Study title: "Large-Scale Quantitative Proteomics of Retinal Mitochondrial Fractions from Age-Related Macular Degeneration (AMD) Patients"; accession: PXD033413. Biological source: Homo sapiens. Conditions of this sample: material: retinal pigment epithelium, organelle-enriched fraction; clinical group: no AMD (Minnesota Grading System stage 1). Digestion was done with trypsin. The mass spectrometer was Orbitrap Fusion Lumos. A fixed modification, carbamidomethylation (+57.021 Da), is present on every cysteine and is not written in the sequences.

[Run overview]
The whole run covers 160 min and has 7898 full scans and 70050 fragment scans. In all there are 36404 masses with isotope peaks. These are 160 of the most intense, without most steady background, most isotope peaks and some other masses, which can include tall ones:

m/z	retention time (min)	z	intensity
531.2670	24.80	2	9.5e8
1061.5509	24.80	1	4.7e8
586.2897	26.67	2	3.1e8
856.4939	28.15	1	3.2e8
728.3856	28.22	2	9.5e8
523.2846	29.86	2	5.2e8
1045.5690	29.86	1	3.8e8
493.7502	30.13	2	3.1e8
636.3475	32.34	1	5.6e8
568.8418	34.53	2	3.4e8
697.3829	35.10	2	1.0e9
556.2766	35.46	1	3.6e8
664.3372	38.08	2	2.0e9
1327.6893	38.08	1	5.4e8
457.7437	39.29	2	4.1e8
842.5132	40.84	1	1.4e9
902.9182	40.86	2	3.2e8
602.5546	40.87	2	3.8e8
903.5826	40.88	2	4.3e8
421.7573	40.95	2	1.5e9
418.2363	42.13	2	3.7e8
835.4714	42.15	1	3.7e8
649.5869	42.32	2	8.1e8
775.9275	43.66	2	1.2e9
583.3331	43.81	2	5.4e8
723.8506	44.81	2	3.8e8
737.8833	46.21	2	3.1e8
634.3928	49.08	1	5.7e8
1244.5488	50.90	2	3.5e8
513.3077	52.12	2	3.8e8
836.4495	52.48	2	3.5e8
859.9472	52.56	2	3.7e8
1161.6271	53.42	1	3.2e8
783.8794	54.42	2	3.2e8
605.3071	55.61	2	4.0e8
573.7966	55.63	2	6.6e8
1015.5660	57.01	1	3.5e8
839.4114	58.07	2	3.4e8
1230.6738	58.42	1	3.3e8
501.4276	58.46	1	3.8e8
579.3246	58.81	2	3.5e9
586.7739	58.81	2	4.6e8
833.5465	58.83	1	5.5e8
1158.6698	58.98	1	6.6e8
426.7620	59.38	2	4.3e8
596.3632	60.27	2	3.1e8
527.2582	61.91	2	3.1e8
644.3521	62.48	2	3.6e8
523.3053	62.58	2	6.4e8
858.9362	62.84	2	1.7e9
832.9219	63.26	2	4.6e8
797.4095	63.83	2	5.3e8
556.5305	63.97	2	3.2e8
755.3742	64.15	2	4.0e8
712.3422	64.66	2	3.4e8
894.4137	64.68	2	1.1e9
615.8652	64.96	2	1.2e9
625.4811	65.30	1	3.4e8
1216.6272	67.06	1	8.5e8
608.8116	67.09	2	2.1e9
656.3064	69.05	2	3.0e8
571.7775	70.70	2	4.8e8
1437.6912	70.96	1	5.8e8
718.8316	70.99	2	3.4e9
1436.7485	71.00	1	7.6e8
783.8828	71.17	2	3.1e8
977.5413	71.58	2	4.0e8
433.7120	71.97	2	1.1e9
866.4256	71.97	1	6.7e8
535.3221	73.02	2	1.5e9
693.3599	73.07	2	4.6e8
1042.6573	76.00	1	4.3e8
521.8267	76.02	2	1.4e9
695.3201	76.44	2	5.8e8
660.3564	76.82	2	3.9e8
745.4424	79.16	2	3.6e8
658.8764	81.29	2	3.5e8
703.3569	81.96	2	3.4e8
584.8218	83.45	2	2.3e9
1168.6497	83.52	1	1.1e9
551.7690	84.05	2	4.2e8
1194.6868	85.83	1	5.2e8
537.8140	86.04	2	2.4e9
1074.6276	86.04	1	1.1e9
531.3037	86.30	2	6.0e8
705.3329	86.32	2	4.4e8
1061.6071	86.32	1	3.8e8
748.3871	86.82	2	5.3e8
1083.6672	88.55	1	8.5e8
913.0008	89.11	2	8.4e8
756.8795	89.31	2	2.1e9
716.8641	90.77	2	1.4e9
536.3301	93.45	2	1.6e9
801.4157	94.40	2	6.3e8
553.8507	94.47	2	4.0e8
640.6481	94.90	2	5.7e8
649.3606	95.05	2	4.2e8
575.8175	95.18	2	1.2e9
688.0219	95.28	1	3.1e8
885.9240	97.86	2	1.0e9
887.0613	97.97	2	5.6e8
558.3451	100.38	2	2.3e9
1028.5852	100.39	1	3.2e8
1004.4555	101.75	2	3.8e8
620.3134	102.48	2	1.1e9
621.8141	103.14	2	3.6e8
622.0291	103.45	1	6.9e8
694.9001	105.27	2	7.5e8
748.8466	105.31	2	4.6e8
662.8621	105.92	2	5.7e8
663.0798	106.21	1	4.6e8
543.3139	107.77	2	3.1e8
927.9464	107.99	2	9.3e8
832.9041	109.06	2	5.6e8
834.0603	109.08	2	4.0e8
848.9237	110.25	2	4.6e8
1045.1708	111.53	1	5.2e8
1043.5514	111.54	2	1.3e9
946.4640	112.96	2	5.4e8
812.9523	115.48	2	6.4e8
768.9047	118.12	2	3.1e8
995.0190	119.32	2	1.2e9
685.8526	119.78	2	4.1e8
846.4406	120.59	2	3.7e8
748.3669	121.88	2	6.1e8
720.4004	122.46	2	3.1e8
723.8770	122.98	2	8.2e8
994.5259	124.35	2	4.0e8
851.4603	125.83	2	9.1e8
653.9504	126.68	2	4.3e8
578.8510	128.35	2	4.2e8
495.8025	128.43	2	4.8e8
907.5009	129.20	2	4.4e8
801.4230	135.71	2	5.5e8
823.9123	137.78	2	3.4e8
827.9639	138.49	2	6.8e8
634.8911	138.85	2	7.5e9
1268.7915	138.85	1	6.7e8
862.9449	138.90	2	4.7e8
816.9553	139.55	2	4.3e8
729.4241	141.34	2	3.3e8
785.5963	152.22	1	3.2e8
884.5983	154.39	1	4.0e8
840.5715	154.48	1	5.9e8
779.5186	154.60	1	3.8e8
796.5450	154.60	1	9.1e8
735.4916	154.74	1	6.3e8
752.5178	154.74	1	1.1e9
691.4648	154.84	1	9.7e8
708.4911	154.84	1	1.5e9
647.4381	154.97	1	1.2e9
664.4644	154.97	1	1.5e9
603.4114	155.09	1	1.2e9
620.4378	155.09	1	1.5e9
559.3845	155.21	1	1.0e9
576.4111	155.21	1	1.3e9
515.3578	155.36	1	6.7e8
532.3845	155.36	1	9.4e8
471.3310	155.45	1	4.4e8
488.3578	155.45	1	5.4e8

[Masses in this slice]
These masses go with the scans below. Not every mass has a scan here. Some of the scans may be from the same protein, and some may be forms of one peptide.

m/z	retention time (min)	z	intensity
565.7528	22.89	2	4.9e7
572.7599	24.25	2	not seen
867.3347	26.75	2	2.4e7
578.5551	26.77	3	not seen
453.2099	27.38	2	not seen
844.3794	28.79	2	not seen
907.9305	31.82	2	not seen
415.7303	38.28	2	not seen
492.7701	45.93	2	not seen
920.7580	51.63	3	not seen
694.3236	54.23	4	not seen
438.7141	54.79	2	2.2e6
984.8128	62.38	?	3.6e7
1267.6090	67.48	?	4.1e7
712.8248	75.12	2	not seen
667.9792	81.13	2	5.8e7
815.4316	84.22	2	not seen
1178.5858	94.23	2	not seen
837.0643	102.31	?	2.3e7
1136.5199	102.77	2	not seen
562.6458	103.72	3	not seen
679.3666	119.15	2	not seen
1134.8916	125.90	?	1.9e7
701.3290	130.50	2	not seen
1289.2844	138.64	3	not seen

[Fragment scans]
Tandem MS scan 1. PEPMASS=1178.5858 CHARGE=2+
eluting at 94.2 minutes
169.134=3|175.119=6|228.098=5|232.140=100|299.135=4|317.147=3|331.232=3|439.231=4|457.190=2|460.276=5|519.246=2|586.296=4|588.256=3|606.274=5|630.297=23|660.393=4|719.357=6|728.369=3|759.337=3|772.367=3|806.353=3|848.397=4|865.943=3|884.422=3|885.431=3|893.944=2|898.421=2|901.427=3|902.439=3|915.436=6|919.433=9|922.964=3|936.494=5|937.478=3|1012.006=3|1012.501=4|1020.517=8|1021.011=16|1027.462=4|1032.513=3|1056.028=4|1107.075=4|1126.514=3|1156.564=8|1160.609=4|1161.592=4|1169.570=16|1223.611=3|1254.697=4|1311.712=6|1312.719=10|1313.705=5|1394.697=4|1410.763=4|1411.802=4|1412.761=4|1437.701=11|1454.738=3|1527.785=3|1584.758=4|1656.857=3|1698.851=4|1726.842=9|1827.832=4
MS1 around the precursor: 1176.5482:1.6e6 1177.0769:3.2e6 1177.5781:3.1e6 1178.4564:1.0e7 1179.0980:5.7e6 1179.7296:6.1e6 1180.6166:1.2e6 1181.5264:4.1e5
Candidate: GSTAPVGGGAFPTIVEREPWDGR, probability 0.90
Source protein: Protein disulfide-isomerase A6 (PDIA6, Q15084)
Peak assignments: 232.14 is y_2, 630.30 is y_5, 1021.01 is y_19^2 M+1, 1169.57 is precursor-H2O^2, 1437.70 is y_12-NH3, 1726.84 is b_18, 1020.52 is y_19^2, 915.44 is y_7, 719.36 is y_12-NH3^2, 175.12 is y_1, 228.10 is b_3-H2O, 439.23 is int PVGGGA, 1056.03 is y_20^2, 299.14 is b_4-H2O, 1012.50 is y_19-NH3^2 M+1, 1027.46 is y_8-NH3, 1584.76 is y_13-NH3, 902.44 is b_11, 885.43 is y_16-NH3^2, 317.15 is b_4, 1126.51 is y_9-NH3, 759.34 is y_6, 1454.74 is y_12, 884.42 is b_11-H2O, 1012.01 is y_19-NH3^2, 898.42 is y_7-NH3, 893.94 is y_16^2

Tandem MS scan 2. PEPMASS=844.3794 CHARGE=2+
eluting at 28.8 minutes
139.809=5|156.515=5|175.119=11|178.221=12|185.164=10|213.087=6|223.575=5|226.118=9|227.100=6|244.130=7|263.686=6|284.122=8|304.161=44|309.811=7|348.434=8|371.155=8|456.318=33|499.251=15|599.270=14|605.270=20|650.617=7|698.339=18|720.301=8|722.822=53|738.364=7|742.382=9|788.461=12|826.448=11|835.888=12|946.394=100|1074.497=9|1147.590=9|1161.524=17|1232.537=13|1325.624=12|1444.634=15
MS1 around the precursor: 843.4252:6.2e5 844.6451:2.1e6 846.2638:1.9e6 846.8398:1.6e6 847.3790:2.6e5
Candidate: KDPDASKPEDWDER, probability 0.99
Source protein: Calreticulin (CALR, P27797)
Peak assignments: 946.39 is y_7, 722.82 is y_12^2, 304.16 is y_2, 605.27 is y_4, 1161.52 is y_9, 1444.63 is y_12, 499.25 is int PDASK, 1232.54 is y_10, 175.12 is y_1, 742.38 is b_7, 226.12 is b_2-H2O, 1074.50 is y_8, 720.30 is y_5, 284.12 is int PDA, 371.16 is int PDAS, 244.13 is b_2, 213.09 is int DP, 227.10 is b_2-NH3

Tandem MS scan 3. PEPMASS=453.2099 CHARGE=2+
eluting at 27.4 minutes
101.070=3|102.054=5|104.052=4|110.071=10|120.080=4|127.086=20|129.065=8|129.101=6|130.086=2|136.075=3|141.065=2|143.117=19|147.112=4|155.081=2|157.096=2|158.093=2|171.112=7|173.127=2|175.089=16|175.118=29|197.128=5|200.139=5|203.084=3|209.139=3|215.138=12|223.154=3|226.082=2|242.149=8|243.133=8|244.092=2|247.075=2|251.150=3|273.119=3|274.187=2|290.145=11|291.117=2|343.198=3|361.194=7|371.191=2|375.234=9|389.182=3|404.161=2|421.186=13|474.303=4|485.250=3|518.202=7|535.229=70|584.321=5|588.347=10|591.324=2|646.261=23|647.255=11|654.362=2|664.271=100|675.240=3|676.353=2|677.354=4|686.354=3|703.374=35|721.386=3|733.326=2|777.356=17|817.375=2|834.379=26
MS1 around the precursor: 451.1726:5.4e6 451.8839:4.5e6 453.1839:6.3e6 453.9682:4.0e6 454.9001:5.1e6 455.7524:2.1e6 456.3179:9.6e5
Candidate: AGLENMDR, probability 0.99
Source protein: Fatty-acid amide hydrolase 1 (FAAH, O00519)
Peak assignments: 664.27 is y_5, 535.23 is y_4, 175.12 is y_1, 834.38 is y_7, 646.26 is y_5-H2O, 143.12 is int GL-CO, 777.36 is y_6, 421.19 is y_3, 215.14 is int LE-CO, 290.15 is y_2, 243.13 is int LE, 129.07 is b_2, 242.15 is b_3, 171.11 is int GL, 518.20 is y_4-NH3, 102.05 is imm E, 104.05 is imm M, 101.07 is a_2, 389.18 is y_6^2, 273.12 is y_2-NH3, 343.20 is a_4, 158.09 is y_1-NH3, 226.08 is int EN-H2O, 371.19 is b_4, 247.08 is int MD, 244.09 is int EN, 404.16 is y_3-NH3

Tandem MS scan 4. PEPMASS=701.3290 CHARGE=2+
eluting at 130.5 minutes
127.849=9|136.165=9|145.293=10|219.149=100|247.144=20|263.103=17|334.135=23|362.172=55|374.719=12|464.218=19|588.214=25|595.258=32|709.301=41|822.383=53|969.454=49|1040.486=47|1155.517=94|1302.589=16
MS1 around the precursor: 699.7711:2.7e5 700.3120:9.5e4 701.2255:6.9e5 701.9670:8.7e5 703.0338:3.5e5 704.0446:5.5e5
Candidate: VFDAFLNMMADK, probability 0.99
Source protein: Phosphatidylinositol 4-kinase alpha (PI4KA, P42356)
Peak assignments: 219.15 is a_2, 1155.52 is y_10, 362.17 is b_3, 822.38 is y_7, 969.45 is y_8, 1040.49 is y_9, 709.30 is y_6, 595.26 is y_5, 247.14 is b_2, 464.22 is y_4, 263.10 is int FD, 1302.59 is y_11

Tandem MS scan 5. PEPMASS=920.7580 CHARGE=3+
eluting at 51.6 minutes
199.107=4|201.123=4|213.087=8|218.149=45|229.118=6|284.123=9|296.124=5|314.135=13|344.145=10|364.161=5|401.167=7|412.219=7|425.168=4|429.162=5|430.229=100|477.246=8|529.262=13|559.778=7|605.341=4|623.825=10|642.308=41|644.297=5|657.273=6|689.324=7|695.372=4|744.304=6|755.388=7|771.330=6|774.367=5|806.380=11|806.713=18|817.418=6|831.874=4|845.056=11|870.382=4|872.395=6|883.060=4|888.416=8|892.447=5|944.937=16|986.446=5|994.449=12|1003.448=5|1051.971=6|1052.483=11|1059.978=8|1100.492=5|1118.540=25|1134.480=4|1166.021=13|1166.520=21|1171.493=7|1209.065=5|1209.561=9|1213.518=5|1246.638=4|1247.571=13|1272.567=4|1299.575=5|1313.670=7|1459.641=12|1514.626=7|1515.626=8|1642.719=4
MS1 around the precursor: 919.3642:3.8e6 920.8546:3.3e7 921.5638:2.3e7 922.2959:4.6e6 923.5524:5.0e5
Candidate: IDDPTDSKPEDWDKPEHIPDPDAK, probability 0.99
Source protein: Calreticulin (CALR, P27797)
Peak assignments: 430.23 is y_4, 218.15 is y_2, 642.31 is y_6, 1118.54 is y_10, 1166.52 is b_20^2 M+1, 806.71 is y_21^3 M+1, 944.94 is y_16^2, 314.14 is int DPT, 529.26 is int PTDSK, 1166.02 is b_20^2, 806.38 is y_21^3, 344.15 is b_3, 623.83 is y_11^2, 284.12 is int PDA, 1209.56 is y_21^2 M+1, 477.25 is int PEHI, 213.09 is int DP, 1515.63 is b_13 M+1, 1059.98 is b_18^2, 755.39 is y_7, 1514.63 is b_13, 559.78 is y_10^2, 401.17 is int PTDS, 689.32 is int PEHIPD, 412.22 is y_4-H2O, 771.33 is int PEDWDK, 657.27 is b_6, 744.30 is b_7, 872.40 is b_8, 229.12 is b_2, 892.45 is y_8, 1213.52 is b_11, 429.16 is int DDPT, 364.16 is int PEH, 296.12 is int DPT-H2O, 774.37 is y_13^2, 1209.07 is y_21^2, 1003.45 is b_17^2, 870.38 is b_15^2, 199.11 is int PT, 1642.72 is b_14, 883.06 is y_23^3, 201.12 is a_2, 1246.64 is y_11, 425.17 is int PDPD

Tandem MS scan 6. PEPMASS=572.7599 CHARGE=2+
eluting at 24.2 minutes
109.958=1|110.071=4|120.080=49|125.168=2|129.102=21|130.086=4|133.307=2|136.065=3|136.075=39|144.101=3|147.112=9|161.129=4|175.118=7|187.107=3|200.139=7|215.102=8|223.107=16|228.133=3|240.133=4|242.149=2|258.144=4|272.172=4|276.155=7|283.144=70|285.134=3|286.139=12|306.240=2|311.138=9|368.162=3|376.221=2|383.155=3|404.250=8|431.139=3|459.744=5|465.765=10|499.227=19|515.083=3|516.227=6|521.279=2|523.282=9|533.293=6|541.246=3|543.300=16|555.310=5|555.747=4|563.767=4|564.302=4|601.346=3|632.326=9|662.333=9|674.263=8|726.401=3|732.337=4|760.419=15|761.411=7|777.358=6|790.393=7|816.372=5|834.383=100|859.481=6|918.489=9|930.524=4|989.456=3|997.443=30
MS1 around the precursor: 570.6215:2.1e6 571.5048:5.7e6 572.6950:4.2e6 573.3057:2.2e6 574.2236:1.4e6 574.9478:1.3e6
Candidate: unassigned

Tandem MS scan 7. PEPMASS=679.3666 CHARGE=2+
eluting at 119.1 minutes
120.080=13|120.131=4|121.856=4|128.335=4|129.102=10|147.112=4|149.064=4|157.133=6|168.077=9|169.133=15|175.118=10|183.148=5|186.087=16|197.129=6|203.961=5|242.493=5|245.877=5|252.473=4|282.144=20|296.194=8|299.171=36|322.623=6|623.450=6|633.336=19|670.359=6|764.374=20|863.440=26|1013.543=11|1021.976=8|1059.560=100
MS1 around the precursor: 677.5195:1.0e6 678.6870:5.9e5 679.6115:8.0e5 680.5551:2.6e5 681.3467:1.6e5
Candidate: QGLPVVMPVFDR, probability 0.99
Source protein: High affinity cAMP-specific and IBMX-insensitive 3',5'-cyclic phosphodiesterase 8A (PDE8A, O60658) (or a close relative)
Peak assignments: 1059.56 is y_9, 299.17 is b_3, 863.44 is y_7, 764.37 is y_6, 282.14 is b_3-NH3, 633.34 is y_5, 186.09 is b_2, 169.13 is int PV-CO, 120.08 is imm F, 175.12 is y_1, 168.08 is b_2-H2O, 296.19 is int PVV, 670.36 is precursor-H2O^2, 197.13 is int PV

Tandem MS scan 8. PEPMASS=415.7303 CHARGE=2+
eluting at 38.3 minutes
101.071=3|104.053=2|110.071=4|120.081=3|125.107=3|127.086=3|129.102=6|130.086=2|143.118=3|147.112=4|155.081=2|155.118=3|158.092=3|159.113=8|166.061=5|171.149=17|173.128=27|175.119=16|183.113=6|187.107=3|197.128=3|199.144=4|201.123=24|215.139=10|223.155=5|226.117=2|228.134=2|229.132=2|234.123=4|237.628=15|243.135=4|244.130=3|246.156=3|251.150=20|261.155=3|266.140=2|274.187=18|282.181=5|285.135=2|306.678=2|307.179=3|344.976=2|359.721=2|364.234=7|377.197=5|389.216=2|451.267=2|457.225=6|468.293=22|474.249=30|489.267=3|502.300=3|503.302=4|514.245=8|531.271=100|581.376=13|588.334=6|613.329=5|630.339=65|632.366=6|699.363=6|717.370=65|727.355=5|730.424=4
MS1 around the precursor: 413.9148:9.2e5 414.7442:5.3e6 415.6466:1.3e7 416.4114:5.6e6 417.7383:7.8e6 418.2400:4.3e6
Candidate: LSVGPMAR, probability 0.99
Source protein: Fatty-acid amide hydrolase 1 (FAAH, O00519)
Peak assignments: 531.27 is y_5, 630.34 is y_6, 717.37 is y_7, 474.25 is y_4, 173.13 is a_2, 201.12 is b_2, 175.12 is y_1, 237.63 is y_4^2, 514.25 is y_5-NH3, 159.11 is int SV-CO, 457.23 is y_4-NH3, 699.36 is y_7-H2O, 183.11 is b_2-H2O, 282.18 is b_3-H2O, 377.20 is y_3, 246.16 is y_2, 187.11 is int SV, 127.09 is int GP-CO, 158.09 is y_1-NH3, 244.13 is int SVG, 155.08 is int GP, 266.14 is y_5^2, 229.13 is y_2-NH3, 226.12 is int SVG-H2O, 104.05 is imm M

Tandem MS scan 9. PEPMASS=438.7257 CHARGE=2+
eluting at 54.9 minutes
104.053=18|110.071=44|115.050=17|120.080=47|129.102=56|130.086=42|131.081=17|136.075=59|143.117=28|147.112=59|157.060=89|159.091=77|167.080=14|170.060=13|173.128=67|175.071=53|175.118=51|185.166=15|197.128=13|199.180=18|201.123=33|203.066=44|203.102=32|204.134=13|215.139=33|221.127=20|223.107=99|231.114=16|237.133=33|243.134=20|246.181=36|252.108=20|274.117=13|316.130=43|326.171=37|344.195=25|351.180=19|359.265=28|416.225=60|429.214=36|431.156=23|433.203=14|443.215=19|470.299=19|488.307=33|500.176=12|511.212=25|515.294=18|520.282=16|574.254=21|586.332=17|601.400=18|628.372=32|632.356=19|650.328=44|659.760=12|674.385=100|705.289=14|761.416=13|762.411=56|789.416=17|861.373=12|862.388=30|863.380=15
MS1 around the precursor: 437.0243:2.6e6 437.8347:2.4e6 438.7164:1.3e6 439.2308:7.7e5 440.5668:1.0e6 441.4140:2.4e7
Candidate: SDWELVK, probability 0.99
Source protein: VPS10 domain-containing receptor SorCS2 (SORCS2, Q96PQ0)
Peak assignments: 674.39 is y_5, 159.09 is imm W, 147.11 is y_1, 129.10 is y_1-H2O, 175.07 is a_2, 203.07 is b_2, 130.09 is y_1-NH3, 429.21 is int WEL, 246.18 is y_2, 488.31 is y_4, 359.27 is y_3, 431.16 is int DWE, 470.30 is y_4-H2O, 789.42 is y_6, 500.18 is b_4-H2O

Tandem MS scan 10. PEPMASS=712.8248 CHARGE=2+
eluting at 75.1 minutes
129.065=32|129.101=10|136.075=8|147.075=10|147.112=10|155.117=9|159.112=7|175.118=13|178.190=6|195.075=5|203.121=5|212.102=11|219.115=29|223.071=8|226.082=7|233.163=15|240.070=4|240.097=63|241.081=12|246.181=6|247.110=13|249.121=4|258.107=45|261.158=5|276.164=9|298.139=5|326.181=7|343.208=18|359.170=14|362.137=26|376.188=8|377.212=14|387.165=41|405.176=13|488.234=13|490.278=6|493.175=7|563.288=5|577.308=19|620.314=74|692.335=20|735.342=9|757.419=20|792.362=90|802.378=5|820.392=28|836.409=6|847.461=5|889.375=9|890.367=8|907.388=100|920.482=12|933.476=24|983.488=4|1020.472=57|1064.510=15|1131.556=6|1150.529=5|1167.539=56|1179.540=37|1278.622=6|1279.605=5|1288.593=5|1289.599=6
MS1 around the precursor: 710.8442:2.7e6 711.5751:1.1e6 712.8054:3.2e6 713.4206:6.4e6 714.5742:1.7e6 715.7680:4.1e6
Candidate: EQFLDGDGWTSR(me), probability 0.45
Source protein: Calreticulin (CALR, P27797), if the peptide is right
Peak assignments: 907.39 is y_8, 792.36 is y_7, 620.31 is y_5, 240.10 is b_2-H2O, 1020.47 is y_9, 1167.54 is y_10, 258.11 is b_2, 387.17 is b_3-H2O, 233.16 is int FL-CO, 377.21 is y_3, 359.17 is y_6-H2O^2, 405.18 is b_3, 241.08 is b_2-NH3, 889.38 is y_8-H2O, 735.34 is y_6, 276.16 is y_2, 890.37 is y_8-NH3, 376.19 is int FLD, 563.29 is y_4, 261.16 is int FL

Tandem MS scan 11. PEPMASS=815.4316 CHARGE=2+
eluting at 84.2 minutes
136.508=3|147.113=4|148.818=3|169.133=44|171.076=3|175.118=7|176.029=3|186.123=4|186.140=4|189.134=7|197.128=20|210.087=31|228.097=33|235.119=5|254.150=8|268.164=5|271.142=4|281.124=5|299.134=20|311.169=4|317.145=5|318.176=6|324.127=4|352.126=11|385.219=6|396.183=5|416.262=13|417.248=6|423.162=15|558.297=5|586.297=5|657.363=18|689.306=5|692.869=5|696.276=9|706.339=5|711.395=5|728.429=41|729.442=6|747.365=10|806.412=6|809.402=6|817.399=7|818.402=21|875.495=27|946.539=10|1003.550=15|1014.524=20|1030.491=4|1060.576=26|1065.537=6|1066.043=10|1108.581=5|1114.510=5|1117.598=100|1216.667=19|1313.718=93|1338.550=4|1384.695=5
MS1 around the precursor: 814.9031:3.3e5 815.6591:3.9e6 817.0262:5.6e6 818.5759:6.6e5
Compared with scan 1, the neutral mass is about 726.31 Da lighter. Recurring here: scan 1's b_4 and y_1. Moved by the same mass, divided by the ion's charge: that scan's y_12 to 728.43 (y_6 here), y_19^2 to 657.36 (y_13^2 here).
Candidate: GSTAPVGGGAFPTIVE(me)R, probability 0.65; or GSTAPVGGGAFPTIVER(me), probability 0.25
Source protein: Protein disulfide-isomerase A6 (PDIA6, Q15084)
Peak assignments (first sequence): 1117.60 is y_11, 1313.72 is y_13, 169.13 is int PV-CO, 728.43 is y_6, 228.10 is b_3-H2O, 875.50 is y_7, 1060.58 is y_10, 197.13 is int PV, 299.13 is b_4-H2O, 1216.67 is y_12, 657.36 is y_13^2, 1003.55 is y_9, 946.54 is y_8, 254.15 is int PVG, 175.12 is y_1, 417.25 is y_3, 318.18 is y_2, 268.16 is int APV, 396.18 is b_5-H2O, 711.40 is y_6-NH3, 317.15 is b_4, 311.17 is int PVGG

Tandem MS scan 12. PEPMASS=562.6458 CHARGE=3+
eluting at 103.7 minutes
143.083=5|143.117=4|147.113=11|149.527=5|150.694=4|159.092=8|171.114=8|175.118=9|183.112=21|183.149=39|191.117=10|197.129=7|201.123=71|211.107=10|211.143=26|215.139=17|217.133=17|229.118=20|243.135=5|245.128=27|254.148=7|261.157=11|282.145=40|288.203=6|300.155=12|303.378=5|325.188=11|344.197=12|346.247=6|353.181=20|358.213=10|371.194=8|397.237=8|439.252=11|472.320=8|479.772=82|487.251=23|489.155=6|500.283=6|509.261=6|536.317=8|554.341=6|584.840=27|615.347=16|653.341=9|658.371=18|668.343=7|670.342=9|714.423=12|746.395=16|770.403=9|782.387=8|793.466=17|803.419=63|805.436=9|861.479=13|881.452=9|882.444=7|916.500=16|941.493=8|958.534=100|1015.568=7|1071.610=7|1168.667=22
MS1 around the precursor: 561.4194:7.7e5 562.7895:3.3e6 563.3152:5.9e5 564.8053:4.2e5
Candidate: EVAAFPLPFVKPENK, probability 0.99
Source protein: Glycine dehydrogenase (decarboxylating), mitochondrial (GLDC, P23378)
Peak assignments: 958.53 is y_8, 479.77 is y_8^2, 201.12 is a_2, 282.15 is b_3-H2O, 183.15 is int PL-CO, 584.84 is y_10^2, 245.13 is int FP, 211.14 is int PL, 487.25 is y_4, 1168.67 is y_10, 229.12 is b_2, 353.18 is b_4-H2O, 658.37 is y_11^2, 217.13 is int FP-CO, 615.35 is y_5, 861.48 is y_7, 714.42 is y_6, 300.16 is b_3, 344.20 is int PFV, 261.16 is y_2, 147.11 is y_1, 358.21 is int FPL, 211.11 is b_2-H2O, 770.40 is b_14^2, 941.49 is y_8-NH3, 371.19 is b_4, 171.11 is int VA, 536.32 is y_9^2, 1071.61 is y_9, 143.08 is int AA, 143.12 is int VA-CO

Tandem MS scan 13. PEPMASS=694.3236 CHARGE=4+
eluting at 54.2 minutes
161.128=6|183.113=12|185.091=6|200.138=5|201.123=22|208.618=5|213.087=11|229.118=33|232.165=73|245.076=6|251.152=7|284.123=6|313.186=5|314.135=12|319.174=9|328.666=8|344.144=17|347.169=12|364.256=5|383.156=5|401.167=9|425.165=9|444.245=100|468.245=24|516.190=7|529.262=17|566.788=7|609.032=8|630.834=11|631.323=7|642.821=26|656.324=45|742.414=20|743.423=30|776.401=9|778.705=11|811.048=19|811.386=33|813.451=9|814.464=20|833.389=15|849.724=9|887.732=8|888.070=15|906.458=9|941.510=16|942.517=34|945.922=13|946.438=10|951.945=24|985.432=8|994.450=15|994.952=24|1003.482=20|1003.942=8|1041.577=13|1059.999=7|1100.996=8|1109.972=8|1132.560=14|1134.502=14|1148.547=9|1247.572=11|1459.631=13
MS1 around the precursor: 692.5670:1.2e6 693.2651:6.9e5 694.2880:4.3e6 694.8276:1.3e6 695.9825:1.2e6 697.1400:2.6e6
Candidate: no reliable match

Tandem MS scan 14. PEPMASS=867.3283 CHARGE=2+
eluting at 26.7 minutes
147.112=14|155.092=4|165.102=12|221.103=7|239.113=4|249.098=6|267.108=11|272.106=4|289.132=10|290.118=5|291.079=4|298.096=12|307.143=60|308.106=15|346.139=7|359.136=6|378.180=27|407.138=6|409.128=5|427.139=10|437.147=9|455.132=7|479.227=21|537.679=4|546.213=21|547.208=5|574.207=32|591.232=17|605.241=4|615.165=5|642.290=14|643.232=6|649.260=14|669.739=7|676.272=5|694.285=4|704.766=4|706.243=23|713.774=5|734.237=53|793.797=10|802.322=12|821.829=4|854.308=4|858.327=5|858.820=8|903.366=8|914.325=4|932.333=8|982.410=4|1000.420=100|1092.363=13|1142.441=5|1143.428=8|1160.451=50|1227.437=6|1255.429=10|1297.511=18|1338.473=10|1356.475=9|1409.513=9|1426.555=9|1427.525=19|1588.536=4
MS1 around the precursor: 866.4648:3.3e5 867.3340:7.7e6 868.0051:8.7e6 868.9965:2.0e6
Candidate: FCEHCPTCYTACK, probability 0.99
Source protein: Integrin beta-8 (ITGB8, P26012)
Peak assignments: 1000.42 is y_8, 307.14 is y_2, 734.24 is b_5, 1160.45 is y_9, 574.21 is b_4, 378.18 is y_3, 706.24 is a_5, 479.23 is y_4, 546.21 is a_4, 1427.53 is b_11, 1297.51 is y_10, 308.11 is b_2, 649.26 is y_10^2, 642.29 is y_5, 147.11 is y_1, 1092.36 is b_8, 802.32 is y_6, 298.10 is int HC, 267.11 is int EH, 289.13 is y_2-H2O, 1255.43 is b_9, 1338.47 is b_10-H2O, 427.14 is int CEH, 793.80 is y_12^2, 1409.51 is b_11-H2O, 1426.56 is y_11, 1356.48 is b_10, 437.15 is b_3, 903.37 is y_7, 932.33 is b_7, 1143.43 is y_9-NH3, 858.82 is precursor-NH3^2, 669.74 is b_10-H2O^2, 1227.44 is a_9, 359.14 is int CPT, 249.10 is int EH-H2O, 409.13 is int CEH-H2O, 713.77 is y_11^2, 858.33 is precursor-H2O^2, 290.12 is y_2-NH3, 1142.44 is y_9-H2O, 982.41 is y_8-H2O, 914.33 is b_7-H2O, 694.29 is int PTCYTA, 537.68 is b_8-H2O^2, 239.11 is int EH-CO

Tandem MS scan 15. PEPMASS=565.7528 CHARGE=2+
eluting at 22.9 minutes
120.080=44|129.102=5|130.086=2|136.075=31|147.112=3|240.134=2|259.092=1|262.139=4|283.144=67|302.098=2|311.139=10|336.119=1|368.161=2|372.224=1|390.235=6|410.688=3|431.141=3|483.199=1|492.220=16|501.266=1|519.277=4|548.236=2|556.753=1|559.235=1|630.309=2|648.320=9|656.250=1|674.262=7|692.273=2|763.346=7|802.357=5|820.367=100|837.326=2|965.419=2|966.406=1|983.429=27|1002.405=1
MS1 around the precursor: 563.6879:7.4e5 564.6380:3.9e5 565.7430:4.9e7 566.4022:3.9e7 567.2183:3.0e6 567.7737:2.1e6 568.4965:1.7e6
Candidate: FYGDEEKDK, probability 0.99
Source protein: Calreticulin (CALR, P27797)
Peak assignments: 820.37 is y_7, 283.14 is a_2, 120.08 is imm F, 136.08 is imm Y, 983.43 is y_8, 492.22 is y_8^2, 311.14 is b_2, 648.32 is y_5, 763.35 is y_6, 390.24 is y_3, 802.36 is y_7-H2O, 129.10 is y_1-H2O, 519.28 is y_4, 262.14 is y_2, 431.14 is int GDEE, 410.69 is y_7^2, 147.11 is y_1, 630.31 is y_5-H2O, 368.16 is b_3, 302.10 is int GDE, 965.42 is y_8-H2O, 130.09 is y_1-NH3, 501.27 is y_4-H2O, 556.75 is precursor-H2O^2, 259.09 is int EE, 372.22 is y_3-H2O, 966.41 is y_8-NH3, 336.12 is int YGD

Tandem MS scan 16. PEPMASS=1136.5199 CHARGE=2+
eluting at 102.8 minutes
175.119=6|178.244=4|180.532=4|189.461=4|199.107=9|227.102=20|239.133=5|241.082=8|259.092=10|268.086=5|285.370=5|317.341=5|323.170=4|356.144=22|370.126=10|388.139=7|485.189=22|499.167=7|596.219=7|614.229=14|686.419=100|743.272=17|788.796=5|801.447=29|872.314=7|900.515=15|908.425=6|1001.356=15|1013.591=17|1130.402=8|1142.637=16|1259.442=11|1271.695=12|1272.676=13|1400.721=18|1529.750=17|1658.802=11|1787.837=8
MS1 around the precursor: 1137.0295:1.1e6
Candidate: PEEEEEEEEELVDPLTTVR, probability 0.99
Source protein: Cytochrome b-c1 complex subunit 6, mitochondrial (UQCRH, P07919) (or a close relative)
Peak assignments: 686.42 is y_6, 801.45 is y_7, 356.14 is b_3, 485.19 is b_4, 227.10 is b_2, 1400.72 is y_12, 1013.59 is y_9, 743.27 is b_6, 1529.75 is y_13, 1142.64 is y_10, 1001.36 is b_8, 900.52 is y_8, 614.23 is b_5, 1271.70 is y_11, 1259.44 is b_10, 1658.80 is y_14, 259.09 is int EE, 199.11 is a_2, 1787.84 is y_15, 1130.40 is b_9, 241.08 is int EE-H2O, 596.22 is b_5-H2O, 872.31 is b_7, 175.12 is y_1

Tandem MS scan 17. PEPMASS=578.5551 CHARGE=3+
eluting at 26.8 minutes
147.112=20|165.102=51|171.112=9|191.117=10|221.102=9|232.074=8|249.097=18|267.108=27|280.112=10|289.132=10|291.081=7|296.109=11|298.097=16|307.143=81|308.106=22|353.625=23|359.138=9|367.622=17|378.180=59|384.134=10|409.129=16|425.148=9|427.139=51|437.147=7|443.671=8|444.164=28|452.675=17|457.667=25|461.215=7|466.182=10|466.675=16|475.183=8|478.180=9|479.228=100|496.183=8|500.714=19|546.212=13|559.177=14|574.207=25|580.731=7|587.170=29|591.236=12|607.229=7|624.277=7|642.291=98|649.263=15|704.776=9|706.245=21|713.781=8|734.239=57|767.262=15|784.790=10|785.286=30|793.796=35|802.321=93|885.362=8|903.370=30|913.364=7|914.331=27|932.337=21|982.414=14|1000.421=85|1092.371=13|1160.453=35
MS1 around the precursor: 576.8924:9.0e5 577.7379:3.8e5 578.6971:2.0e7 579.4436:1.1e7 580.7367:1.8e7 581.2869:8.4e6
The same neutral mass as scan 14, in a different charge state and at about the same time. The peaks in common include that scan's y_5, y_6, y_7, y_8, y_9, y_10^2, y_11^2 and y_12^2.
Candidate: FCEHCPTCYTACK, probability 0.99
Source protein: Integrin beta-8 (ITGB8, P26012)
Peak assignments: 479.23 is y_4, 642.29 is y_5, 802.32 is y_6, 1000.42 is y_8, 307.14 is y_2, 378.18 is y_3, 734.24 is b_5, 427.14 is int CEH, 793.80 is y_12^2, 1160.45 is y_9, 903.37 is y_7, 587.17 is int CEHC, 267.11 is int EH, 914.33 is b_7-H2O, 574.21 is b_4, 457.67 is b_7-H2O^2, 308.11 is b_2, 932.34 is b_7, 706.25 is a_5, 147.11 is y_1, 500.71 is y_8^2, 249.10 is int EH-H2O, 367.62 is b_5^2, 298.10 is int HC, 409.13 is int CEH-H2O, 466.68 is b_7^2, 649.26 is y_10^2, 982.41 is y_8-H2O, 546.21 is a_4, 1092.37 is b_8, 280.11 is a_2, 289.13 is y_2-H2O, 784.79 is y_12-H2O^2, 704.78 is y_11-H2O^2, 425.15 is int TCY, 359.14 is int CPT, 885.36 is y_7-H2O, 443.67 is y_7-NH3^2, 496.18 is int CYTA, 713.78 is y_11^2, 232.07 is int AC, 624.28 is y_5-H2O, 437.15 is b_3, 580.73 is y_9^2, 461.22 is y_4-H2O

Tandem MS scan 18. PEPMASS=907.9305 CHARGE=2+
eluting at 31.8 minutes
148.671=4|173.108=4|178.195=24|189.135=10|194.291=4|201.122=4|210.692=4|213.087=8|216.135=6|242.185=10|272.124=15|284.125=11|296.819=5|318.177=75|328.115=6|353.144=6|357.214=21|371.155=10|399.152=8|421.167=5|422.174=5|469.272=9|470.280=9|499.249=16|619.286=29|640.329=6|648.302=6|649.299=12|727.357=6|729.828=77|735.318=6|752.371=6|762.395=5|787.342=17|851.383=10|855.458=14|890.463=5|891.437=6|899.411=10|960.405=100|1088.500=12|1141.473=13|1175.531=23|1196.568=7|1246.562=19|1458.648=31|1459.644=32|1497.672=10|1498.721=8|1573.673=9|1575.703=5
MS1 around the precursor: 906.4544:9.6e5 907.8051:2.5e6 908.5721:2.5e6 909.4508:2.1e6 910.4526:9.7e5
Candidate: IKDPDASKPEDWDER(me), probability 0.80; or IKDPDASKPEDWDE(me)R, probability 0.05
Source protein: Calreticulin (CALR, P27797)
Peak assignments (first sequence): 960.41 is y_7, 729.83 is y_12^2, 318.18 is y_2, 1459.64 is y_12 M+1, 1458.65 is y_12, 619.29 is y_4, 1175.53 is y_9, 357.21 is b_3, 1246.56 is y_10, 787.34 is y_13^2, 499.25 is int PDASK, 855.46 is b_8, 1088.50 is y_8, 284.13 is int PDA, 371.16 is int PDAS, 189.14 is y_1, 242.19 is b_2, 1497.67 is b_13, 899.41 is precursor-NH3^2, 851.38 is y_14^2, 1573.67 is y_13, 213.09 is int DP, 399.15 is int DPDA, 1196.57 is b_11, 216.14 is int SK, 328.12 is int DPD, 640.33 is b_6, 727.36 is b_7

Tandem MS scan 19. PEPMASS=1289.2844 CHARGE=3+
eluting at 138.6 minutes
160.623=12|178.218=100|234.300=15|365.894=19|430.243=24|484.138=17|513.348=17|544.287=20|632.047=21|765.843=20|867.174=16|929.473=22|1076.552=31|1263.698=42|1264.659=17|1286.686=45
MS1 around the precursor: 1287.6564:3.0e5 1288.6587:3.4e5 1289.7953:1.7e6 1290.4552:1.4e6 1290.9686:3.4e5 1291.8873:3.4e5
Candidate: LQGAVPFVHTNVPQSMFSYDCSNPLFGQTVNPWK, probability 0.60
Source protein: Fatty-acid amide hydrolase 1 (FAAH, O00519), if the peptide is right
Peak assignments: 1286.69 is y_11, 1263.70 is b_12, 1076.55 is y_9, 430.24 is y_3, 929.47 is y_8, 544.29 is y_4

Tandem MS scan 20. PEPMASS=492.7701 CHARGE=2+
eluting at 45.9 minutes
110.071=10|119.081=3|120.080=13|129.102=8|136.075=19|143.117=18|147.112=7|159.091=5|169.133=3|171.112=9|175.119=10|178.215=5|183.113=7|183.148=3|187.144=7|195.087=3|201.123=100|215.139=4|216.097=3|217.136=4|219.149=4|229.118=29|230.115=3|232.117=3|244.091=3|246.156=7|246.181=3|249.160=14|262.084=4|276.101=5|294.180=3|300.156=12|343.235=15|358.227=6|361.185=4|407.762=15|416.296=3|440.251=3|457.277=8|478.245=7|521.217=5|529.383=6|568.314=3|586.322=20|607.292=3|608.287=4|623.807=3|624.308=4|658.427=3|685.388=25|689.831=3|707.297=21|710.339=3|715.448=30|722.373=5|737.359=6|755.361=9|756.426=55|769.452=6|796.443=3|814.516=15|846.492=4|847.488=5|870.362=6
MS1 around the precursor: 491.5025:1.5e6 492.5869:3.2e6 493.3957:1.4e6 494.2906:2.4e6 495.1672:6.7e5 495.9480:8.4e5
Candidate: DLAVENPVK, probability 0.99
Source protein: Mitochondrial chaperone BCS1 (BCS1L, Q9Y276)
Peak assignments: 201.12 is a_2, 756.43 is y_7, 229.12 is b_2, 685.39 is y_6, 586.32 is y_5, 343.24 is y_3, 300.16 is b_3, 457.28 is y_4, 129.10 is y_1-H2O, 147.11 is y_1, 246.18 is y_2, 440.25 is y_4-NH3, 568.31 is y_5-H2O
Probably co-isolated: GLVGEIIKR/2 at m/z 492.81, with 171.11 is b_2, 175.12 is y_1, 416.30 is y_3, 529.38 is y_4, 658.43 is y_5, 715.45 is y_6, 814.52 is y_7

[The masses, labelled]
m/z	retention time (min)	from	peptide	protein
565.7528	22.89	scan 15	FYGDEEKDK	CALR
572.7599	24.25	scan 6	unknown	-
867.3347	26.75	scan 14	FCEHCPTCYTACK	ITGB8
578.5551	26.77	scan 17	FCEHCPTCYTACK	ITGB8
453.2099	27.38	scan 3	AGLENMDR	FAAH
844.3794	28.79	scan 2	KDPDASKPEDWDER	CALR
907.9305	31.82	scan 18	IKDPDASKPEDWDER(me) (site uncertain)	CALR
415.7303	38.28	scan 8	LSVGPMAR	FAAH
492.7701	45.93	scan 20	DLAVENPVK	BCS1L
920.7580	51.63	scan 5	IDDPTDSKPEDWDKPEHIPDPDAK	CALR
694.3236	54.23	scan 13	unknown	-
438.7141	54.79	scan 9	SDWELVK	SORCS2
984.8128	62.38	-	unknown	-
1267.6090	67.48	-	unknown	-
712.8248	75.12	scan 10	EQFLDGDGWTSR(me) (only a guess)	CALR, if the peptide is right
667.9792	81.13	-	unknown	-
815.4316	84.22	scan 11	GSTAPVGGGAFPTIVE(me)R (site uncertain)	PDIA6
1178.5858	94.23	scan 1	GSTAPVGGGAFPTIVEREPWDGR	PDIA6
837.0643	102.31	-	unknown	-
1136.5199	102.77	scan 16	PEEEEEEEEELVDPLTTVR	UQCRH (or a close relative)
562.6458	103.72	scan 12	EVAAFPLPFVKPENK	GLDC
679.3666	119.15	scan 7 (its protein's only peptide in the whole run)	QGLPVVMPVFDR	PDE8A (or a close relative) (rests on one peptide)
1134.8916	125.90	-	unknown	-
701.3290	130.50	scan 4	VFDAFLNMMADK	PI4KA
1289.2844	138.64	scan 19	LQGAVPFVHTNVPQSMFSYDCSNPLFGQTVNPWK (uncertain)	FAAH, if the peptide is right

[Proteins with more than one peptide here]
- Scans 1 and 11: 2 peptides of Protein disulfide-isomerase A6 (PDIA6, Q15084). These scans cover residues 393-415 of its 440 residues.
- Scans 2, 5, 15 and 18: 4 peptides of Calreticulin (CALR, P27797). These scans cover residues 56-64, 208-222 and 225-248 of its 417 residues. Scan 10 may belong here too.
- Scans 3 and 8: 2 peptides of Fatty-acid amide hydrolase 1 (FAAH, O00519). These scans cover residues 50-57 and 278-285 of its 579 residues. Scan 19 may belong here too.